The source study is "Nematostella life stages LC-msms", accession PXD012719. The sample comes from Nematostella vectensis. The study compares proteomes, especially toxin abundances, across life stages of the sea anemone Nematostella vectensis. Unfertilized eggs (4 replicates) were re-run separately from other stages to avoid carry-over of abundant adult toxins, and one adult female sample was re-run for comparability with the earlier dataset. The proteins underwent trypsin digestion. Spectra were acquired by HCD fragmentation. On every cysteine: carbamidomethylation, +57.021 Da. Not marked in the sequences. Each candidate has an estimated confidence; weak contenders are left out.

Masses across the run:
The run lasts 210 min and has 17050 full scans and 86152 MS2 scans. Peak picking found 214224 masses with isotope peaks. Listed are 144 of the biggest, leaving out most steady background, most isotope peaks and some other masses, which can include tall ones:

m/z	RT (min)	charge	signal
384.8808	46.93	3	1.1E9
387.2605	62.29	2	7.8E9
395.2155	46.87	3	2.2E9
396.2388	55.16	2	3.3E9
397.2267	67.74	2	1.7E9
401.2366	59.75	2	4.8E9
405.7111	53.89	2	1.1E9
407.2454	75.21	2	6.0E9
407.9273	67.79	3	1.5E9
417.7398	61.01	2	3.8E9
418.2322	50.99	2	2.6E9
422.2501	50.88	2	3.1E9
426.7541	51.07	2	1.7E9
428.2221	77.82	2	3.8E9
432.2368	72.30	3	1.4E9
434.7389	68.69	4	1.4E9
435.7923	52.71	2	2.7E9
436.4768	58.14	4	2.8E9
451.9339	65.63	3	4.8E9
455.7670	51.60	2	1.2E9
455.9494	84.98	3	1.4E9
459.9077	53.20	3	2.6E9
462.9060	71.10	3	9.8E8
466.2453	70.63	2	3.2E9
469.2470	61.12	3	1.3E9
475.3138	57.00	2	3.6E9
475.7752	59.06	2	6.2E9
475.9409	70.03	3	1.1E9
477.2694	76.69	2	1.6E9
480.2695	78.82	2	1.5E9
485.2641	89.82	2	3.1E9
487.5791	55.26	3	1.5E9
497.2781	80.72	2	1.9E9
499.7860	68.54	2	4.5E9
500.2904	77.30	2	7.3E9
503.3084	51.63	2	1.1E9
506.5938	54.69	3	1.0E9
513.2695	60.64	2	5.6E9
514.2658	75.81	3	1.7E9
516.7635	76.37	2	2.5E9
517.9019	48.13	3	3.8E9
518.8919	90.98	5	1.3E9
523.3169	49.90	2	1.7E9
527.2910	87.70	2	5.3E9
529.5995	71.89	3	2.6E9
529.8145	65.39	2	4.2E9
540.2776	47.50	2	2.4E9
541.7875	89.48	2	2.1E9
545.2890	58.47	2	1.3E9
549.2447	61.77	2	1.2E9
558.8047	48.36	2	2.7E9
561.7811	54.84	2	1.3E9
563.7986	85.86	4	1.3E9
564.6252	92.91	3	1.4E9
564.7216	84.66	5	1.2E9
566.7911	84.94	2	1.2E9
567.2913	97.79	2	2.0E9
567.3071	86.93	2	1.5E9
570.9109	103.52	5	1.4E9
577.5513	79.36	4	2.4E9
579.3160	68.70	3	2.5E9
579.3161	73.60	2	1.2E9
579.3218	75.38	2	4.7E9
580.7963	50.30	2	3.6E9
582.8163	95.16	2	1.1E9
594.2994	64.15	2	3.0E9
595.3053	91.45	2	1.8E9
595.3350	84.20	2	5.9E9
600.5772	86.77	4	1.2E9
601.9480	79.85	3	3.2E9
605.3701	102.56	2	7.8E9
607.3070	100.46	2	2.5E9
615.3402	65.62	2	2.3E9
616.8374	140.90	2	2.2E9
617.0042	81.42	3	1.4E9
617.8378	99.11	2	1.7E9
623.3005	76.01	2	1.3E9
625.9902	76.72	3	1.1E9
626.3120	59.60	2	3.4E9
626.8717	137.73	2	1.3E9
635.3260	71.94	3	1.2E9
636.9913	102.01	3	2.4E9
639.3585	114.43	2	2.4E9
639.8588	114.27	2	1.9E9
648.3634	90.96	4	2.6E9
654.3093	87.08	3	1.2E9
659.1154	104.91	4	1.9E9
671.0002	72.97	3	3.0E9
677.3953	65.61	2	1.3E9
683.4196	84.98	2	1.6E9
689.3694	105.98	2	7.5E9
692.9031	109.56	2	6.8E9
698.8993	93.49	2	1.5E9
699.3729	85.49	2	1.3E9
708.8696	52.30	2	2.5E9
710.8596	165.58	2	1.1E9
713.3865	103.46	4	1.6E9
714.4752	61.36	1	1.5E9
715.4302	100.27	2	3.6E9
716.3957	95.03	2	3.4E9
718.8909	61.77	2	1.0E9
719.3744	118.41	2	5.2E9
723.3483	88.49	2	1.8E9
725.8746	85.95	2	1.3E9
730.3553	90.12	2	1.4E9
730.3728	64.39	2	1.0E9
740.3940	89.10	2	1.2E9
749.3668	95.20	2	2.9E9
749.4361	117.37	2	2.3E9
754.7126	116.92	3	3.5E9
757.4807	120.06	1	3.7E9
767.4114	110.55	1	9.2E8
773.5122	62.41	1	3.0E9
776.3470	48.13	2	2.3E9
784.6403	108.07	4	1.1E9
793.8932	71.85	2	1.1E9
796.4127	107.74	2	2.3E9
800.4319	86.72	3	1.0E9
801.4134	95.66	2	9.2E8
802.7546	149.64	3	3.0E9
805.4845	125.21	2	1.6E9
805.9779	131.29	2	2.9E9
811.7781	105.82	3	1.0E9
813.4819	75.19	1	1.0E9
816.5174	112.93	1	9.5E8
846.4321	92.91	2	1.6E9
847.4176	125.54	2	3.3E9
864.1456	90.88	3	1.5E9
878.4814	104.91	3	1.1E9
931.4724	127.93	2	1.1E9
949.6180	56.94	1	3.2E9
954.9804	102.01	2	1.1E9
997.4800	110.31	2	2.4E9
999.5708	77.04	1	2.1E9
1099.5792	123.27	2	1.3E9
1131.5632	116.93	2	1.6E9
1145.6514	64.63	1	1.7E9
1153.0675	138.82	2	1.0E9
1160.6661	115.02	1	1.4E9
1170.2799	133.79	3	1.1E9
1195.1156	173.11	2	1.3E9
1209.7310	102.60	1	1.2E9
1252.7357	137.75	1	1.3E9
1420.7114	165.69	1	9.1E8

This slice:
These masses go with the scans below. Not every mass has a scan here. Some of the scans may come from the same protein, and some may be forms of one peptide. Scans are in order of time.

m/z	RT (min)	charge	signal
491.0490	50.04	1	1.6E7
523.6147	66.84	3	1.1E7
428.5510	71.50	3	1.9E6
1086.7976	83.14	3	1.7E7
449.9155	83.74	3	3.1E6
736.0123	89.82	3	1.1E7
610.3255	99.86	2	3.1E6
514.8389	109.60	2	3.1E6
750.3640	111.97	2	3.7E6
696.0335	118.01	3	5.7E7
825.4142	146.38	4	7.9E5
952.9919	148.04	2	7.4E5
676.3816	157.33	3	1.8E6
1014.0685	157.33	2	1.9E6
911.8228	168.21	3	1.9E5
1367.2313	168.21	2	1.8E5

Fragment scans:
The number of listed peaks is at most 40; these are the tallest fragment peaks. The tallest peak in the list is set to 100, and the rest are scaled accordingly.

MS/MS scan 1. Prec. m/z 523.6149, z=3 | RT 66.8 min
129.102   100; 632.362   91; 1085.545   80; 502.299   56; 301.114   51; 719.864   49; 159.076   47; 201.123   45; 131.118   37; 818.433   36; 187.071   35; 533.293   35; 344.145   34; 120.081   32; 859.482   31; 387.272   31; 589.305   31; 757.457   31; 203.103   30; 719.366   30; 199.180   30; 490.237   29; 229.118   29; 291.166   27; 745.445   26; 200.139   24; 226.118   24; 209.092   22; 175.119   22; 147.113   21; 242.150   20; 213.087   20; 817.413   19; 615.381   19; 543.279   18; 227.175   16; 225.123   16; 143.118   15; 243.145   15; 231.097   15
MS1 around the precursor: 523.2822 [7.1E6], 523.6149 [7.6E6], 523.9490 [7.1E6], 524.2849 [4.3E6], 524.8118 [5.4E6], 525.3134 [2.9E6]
Peak labels: 175.119 y1, 225.123 b2-NH3, 242.150 b2, 387.272 y3, 502.299 y4, 543.279 y9++, 615.381 y5, 719.366 y12-H2O++, 719.864 y12-NH3++, 1085.545 y9
Proposed peptides:
* LQNKPEDEIDVLR	confident, 99%
From: Eukaryotic translation initiation factor 3 subunit L (v1g169424, A7SDW5)
Probably co-isolated: DANIVELSGK, charge 2, m/z 523.28; its peaks: 147.113 y1, 187.071 b2, 291.166 y3, 301.114 b3, 533.293 y5, 632.362 y6, 745.445 y7

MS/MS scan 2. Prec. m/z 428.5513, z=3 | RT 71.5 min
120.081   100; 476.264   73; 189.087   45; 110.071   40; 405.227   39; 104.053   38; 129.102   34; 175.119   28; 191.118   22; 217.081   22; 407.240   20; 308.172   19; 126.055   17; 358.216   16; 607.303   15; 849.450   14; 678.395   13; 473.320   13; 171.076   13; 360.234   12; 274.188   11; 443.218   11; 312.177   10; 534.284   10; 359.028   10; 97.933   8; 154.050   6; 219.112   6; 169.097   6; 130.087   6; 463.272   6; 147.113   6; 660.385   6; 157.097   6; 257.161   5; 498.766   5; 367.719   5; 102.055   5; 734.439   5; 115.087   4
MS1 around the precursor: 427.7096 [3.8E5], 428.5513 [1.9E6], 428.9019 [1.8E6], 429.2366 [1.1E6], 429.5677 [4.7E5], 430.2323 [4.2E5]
Peak labels: 102.055 imm(E), 120.081 imm(F), 129.102 y1-H2O, 130.087 y1-NH3, 147.113 y1, 189.087 a2, 217.081 b2, 360.234 y3, 367.719 y6++, 473.320 y4, 498.766 y8++, 534.284 y9++, 849.450 y7
Proposed peptides:
* SEAFDNFLGRK	confident, 99%
From: Dehydrogenase E1 component domain-containing protein (NEMVEDRAFT_v1g145936, A7T4U0)
Probably co-isolated: GLHVIGTMAMVR, charge 3, m/z 428.90; its peaks: 175.119 y1, 274.188 y2, 308.172 b3, 405.227 y3, 407.240 b4, 476.264 y4, 607.303 y5, 678.395 b7

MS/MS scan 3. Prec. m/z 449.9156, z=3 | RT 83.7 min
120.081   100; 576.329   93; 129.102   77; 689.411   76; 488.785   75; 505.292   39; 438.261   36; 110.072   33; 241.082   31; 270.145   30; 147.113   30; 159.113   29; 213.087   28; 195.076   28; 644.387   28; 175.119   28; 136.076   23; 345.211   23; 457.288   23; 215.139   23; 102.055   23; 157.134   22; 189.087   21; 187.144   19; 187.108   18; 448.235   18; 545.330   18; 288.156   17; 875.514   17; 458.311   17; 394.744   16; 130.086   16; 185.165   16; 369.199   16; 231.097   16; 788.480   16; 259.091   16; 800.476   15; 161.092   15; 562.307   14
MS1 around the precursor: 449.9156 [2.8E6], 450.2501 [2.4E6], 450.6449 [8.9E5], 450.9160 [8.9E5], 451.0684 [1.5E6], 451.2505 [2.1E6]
Peak labels: 102.055 a1, 129.102 y1-H2O, 130.086 y1-NH3, 147.113 y1, 159.113 SV-CO internal, 161.092 TS-CO internal, 187.108 SV internal, 187.144 IT-CO internal, 189.087 TS internal, 215.139 IT internal, 231.097 a2, 241.082 b2-H2O, 259.091 b2, 270.145 TSV-H2O internal, 288.156 TSV internal, 345.211 y6++, 394.744 y7++, 438.261 y8++, 488.785 y9++, 505.292 y4, 545.330 y10++, 576.329 y5, 689.411 y6, 788.480 y7, 875.514 y8
Proposed peptides:
* EEITSVLAAMRK	confident, 99%
From: 60S ribosomal protein L36 (NEMVEDRAFT_v1g191823, A7SNU0)

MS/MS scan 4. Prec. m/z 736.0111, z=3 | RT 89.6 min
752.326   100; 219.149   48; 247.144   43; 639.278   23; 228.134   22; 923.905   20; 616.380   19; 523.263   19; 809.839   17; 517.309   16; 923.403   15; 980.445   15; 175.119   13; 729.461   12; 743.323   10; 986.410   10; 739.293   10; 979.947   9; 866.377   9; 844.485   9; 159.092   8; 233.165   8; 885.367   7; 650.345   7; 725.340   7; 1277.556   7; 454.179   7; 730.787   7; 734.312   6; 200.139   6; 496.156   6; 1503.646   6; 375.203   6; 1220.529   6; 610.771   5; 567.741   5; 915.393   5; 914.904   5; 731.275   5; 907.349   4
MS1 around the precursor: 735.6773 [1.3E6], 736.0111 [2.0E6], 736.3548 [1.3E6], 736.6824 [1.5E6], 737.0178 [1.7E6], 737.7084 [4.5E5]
Peak labels: 175.119 y1, 200.139 IN-CO internal, 219.149 a2, 228.134 IN internal, 247.144 b2, 375.203 FIN internal, 610.771 y10++, 639.278 y11++, 725.340 y6, 743.323 y13-H2O++, 752.326 y13++, 809.839 y14++, 866.377 y15++, 885.367 y7, 923.403 y16++, 923.905 y16++ isotope, 979.947 y17++, 980.445 y17++ isotope, 986.410 y8, 1220.529 y10, 1277.556 y11, 1503.646 y13
Proposed peptides:
* VFINLDPEGPHTCGYCGLR via the M+1 peak	fairly confident, 90%

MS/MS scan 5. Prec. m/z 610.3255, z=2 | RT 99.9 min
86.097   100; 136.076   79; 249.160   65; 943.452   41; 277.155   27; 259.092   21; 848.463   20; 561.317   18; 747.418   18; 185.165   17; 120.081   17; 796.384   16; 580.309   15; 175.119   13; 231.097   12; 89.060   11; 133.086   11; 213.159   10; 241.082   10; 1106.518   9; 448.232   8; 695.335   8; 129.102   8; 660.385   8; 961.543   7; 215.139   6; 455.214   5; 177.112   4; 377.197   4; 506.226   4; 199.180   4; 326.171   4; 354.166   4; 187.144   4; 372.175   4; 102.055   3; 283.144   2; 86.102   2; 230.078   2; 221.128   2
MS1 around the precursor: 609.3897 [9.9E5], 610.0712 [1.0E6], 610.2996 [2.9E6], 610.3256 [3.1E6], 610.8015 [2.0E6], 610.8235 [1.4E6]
Compared with scan 3, this peptide measures about 128.09 Da lighter. The peaks in common include that scan's b2. Moved by the same mass: that scan's y4 to 377.197 (y3 here), y5 to 448.232 (y4 here), y6 to 561.317 (y5 here), y7 to 660.385 (y6 here), y8 to 747.418 (y7 here).
Peak labels: 86.097 imm(L/I), 102.055 a1, 175.119 y1, 185.165 VL-CO internal, 187.144 IT-CO internal, 213.159 VL internal, 215.139 IT internal, 231.097 a2, 241.082 b2-H2O, 259.092 b2, 354.166 b3-H2O, 372.175 b3, 377.197 y3, 448.232 y4, 455.214 b4-H2O, 561.317 y5, 660.385 y6, 747.418 y7, 848.463 y8, 961.543 y9
Proposed peptides:
* EEITSVLAAMR	fairly confident, 90%
From: 60S ribosomal protein L36 (NEMVEDRAFT_v1g191823, A7SNU0)

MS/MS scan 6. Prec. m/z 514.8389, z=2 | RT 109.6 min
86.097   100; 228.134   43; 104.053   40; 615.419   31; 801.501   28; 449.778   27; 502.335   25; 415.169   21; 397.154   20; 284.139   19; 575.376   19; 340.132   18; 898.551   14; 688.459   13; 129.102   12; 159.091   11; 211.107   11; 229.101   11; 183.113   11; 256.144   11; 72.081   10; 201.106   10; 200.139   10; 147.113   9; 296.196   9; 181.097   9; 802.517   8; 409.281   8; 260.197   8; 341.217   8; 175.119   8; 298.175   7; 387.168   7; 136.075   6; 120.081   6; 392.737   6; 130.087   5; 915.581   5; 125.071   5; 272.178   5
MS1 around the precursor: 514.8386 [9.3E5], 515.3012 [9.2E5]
Peak labels: 86.097 imm(L/I), 129.102 y1-H2O, 130.087 y1-NH3, 147.113 y1, 200.139 a2, 211.107 b2-NH3, 228.134 b2, 260.197 y2, 341.217 b3, 449.778 y8-NH3++, 575.376 y5, 688.459 y6, 898.551 y8-NH3, 915.581 y8
Proposed peptides:
* LNLLTTILK	confident, 99%
From: Dehydrogenase E1 component domain-containing protein (NEMVEDRAFT_v1g145936, A7T4U0)

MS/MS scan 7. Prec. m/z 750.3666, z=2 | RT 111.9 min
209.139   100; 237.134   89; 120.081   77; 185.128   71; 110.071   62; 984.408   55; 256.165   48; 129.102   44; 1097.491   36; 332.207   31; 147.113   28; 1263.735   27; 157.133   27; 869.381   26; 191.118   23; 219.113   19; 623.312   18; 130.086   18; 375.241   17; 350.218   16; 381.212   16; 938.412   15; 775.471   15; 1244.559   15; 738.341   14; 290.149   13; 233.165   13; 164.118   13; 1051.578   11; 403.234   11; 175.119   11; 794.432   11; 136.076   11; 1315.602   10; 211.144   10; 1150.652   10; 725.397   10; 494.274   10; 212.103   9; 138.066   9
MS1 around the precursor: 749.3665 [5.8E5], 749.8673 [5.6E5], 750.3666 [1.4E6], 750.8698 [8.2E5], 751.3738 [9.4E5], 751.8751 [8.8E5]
Peak labels: 120.081 imm(F), 157.133 a2, 175.119 y1, 185.128 b2, 191.118 AF-CO internal, 219.113 AF internal, 256.165 b3, 290.149 AAF internal, 375.241 a4, 403.234 b4, 494.274 y4, 623.312 y5, 738.341 y6, 869.381 y7, 984.408 y8, 1097.491 y9, 1244.559 y10, 1315.602 y11
Proposed peptides:
* LAAFLDMDEATFR	confident, 99%
From: Eukaryotic translation initiation factor 3 subunit L (v1g169424, A7SDW5)

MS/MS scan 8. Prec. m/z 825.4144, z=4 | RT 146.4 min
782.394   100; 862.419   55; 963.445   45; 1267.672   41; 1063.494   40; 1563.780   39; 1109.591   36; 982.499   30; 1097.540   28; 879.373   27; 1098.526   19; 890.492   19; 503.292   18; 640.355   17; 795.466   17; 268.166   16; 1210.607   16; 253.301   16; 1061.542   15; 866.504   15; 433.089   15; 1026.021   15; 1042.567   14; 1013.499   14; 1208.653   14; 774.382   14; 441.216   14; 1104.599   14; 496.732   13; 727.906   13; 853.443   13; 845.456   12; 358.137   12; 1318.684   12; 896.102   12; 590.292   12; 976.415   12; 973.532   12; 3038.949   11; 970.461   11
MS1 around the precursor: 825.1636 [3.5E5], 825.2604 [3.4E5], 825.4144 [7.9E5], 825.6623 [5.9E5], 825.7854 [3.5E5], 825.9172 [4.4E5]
Peak labels: 358.137 b3, 503.292 y4, 640.355 y5, 782.394 y13++, 862.419 y14++, 879.373 b7, 982.499 y8, 1026.021 y17++, 1061.542 y18++, 1063.494 b9, 1097.540 y9, 1210.607 y10, 1563.780 y13
Proposed peptides:
* NDQMYNLLAIALTLCPQQLDENVHSQLR via the M+1 peak	fairly confident, 90%
From: Eukaryotic translation initiation factor 3 subunit L (v1g169424, A7SDW5)

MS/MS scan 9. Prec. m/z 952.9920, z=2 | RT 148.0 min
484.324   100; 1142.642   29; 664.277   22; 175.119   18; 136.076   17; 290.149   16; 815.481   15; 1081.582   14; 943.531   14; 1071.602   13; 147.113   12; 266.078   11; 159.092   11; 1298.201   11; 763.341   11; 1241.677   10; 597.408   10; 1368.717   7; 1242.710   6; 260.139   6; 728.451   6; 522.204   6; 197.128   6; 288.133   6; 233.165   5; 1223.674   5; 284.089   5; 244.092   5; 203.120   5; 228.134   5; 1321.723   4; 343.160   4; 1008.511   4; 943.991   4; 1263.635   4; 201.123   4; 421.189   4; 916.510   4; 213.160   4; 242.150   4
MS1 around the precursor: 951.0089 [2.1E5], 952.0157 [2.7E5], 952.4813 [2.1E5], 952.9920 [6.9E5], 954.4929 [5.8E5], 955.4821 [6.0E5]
Peak labels: 175.119 y1, 197.128 PV internal, 213.160 VI internal, 244.092 NE internal, 290.149 b2, 343.160 NEV internal, 421.189 b3, 484.324 y4, 522.204 FMNE internal, 597.408 y5, 664.277 b5, 728.451 y6, 763.341 b6, 815.481 y7, 943.531 y8, 943.991 p-H2O++, 1071.602 y9, 1142.642 y10, 1223.674 y11-H2O
Proposed peptides:
* [Carbamyl]-VFMNEVAQQSMIPVIR	fairly confident, 90%
From: Eukaryotic translation initiation factor 3 subunit L (v1g169424, A7SDW5)

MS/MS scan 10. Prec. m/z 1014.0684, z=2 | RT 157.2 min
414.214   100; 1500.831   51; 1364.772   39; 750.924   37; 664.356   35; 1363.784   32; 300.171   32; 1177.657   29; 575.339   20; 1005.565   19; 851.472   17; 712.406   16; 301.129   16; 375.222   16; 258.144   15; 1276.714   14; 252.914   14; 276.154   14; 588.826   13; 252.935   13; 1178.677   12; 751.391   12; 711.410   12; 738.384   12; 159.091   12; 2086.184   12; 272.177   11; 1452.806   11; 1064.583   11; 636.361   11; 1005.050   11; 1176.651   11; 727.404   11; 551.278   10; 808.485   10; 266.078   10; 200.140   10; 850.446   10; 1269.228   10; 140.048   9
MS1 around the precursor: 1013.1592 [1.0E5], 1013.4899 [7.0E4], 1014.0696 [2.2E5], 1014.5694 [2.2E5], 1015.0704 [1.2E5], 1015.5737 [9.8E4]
Peak labels: 159.091 imm(W), 258.144 y2-H2O, 272.177 a2, 276.154 y2, 300.171 b2, 301.129 WN internal, 375.222 y3, 414.214 b3, 575.339 y5, 588.826 b10++, 636.361 b11-H2O++, 664.356 b5, 750.924 y13++, 751.391 b6, 850.446 b7, 851.472 y7, 1005.050 p-H2O++, 1005.565 p-NH3++, 1064.583 y9, 1176.651 b10, 1363.784 y12, 1452.806 b12, 1500.831 y13
Proposed peptides:
* IWNIHSVLNVLYSLVEK	confident, 99%
From: Eukaryotic translation initiation factor 3 subunit L (v1g169424, A7SDW5)

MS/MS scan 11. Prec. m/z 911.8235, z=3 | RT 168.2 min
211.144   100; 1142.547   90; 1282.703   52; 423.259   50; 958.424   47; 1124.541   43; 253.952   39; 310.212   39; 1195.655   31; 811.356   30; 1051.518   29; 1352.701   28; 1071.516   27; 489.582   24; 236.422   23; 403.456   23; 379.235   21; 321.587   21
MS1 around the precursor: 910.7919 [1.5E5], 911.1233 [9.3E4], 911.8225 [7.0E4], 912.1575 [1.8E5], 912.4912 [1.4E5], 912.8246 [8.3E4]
Peak labels: 211.144 PL internal, 310.212 PLV internal, 423.259 y3, 811.356 b7, 958.424 b8, 1071.516 b9, 1124.541 b10-H2O, 1142.547 b10, 1195.655 y10, 1282.703 y11, 1352.701 b12
Proposed peptides:
* TPWPEAEFIAPLVSGDQVFLILYK	fairly confident, 90%
From: Eukaryotic translation initiation factor 3 subunit L (v1g169424, A7SDW5)

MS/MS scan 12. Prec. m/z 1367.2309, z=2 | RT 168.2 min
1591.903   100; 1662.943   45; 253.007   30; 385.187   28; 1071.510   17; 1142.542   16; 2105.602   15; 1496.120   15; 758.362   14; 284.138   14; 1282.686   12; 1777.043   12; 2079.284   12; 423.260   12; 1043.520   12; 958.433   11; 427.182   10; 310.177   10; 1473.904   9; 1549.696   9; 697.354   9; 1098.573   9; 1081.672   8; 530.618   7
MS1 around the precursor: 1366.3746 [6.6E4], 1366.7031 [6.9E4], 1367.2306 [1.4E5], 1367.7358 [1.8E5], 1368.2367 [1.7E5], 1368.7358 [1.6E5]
Same neutral mass as scan 11, in a different charge state and at about the same time. Shared peaks include that scan's b8, b9, b10, y3 and y11.
Peak labels: 284.138 PW internal, 310.177 y2, 385.187 b3, 423.260 y3, 427.182 PEAE internal, 958.433 b8, 1043.520 a9, 1071.510 b9, 1142.542 b10, 1282.686 y11, 1591.903 y14, 1662.943 y15
Proposed peptides:
* TPWPEAEFIAPLVSGDQVFLILYK	fairly confident, 90%
From: Eukaryotic translation initiation factor 3 subunit L (v1g169424, A7SDW5)

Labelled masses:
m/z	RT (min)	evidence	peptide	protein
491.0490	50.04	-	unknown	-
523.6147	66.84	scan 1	LQNKPEDEIDVLR	v1g169424
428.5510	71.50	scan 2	SEAFDNFLGRK	Dehydrogenase E1 component domain-containing protein (A7T4U0)
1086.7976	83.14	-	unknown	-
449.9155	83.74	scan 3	EEITSVLAAMRK	60S ribosomal protein L36 (A7SNU0)
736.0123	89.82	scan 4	VFINLDPEGPHTCGYCGLR via the M+1 peak	-
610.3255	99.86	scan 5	EEITSVLAAMR	60S ribosomal protein L36 (A7SNU0)
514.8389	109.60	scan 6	LNLLTTILK	Dehydrogenase E1 component domain-containing protein (A7T4U0)
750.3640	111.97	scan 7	LAAFLDMDEATFR	v1g169424
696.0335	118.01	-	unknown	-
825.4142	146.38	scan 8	NDQMYNLLAIALTLCPQQLDENVHSQLR via the M+1 peak	v1g169424
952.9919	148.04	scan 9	[Carbamyl]-VFMNEVAQQSMIPVIR	v1g169424
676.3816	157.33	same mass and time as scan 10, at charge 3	IWNIHSVLNVLYSLVEK	v1g169424
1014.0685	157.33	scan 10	IWNIHSVLNVLYSLVEK	v1g169424
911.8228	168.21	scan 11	TPWPEAEFIAPLVSGDQVFLILYK	v1g169424
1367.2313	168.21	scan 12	TPWPEAEFIAPLVSGDQVFLILYK	v1g169424

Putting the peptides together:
- Scans 1, 7, 8, 9, 10, 11 and 12: 6 peptides of Eukaryotic translation initiation factor 3 subunit L (v1g169424, A7SDW5). These scans cover residues 77-100, 169-181, 186-202, 329-356, 411-426 and 440-452 of its 525 residues.
- Scans 2 and 6: 2 peptides of Dehydrogenase E1 component domain-containing protein (NEMVEDRAFT_v1g145936, A7T4U0). These scans cover residues 69-79 and 123-131 of its 351 residues.
- Scans 3 and 5: 2 peptides of 60S ribosomal protein L36 (NEMVEDRAFT_v1g191823, A7SNU0). These scans cover residues 88-99 of its 106 residues.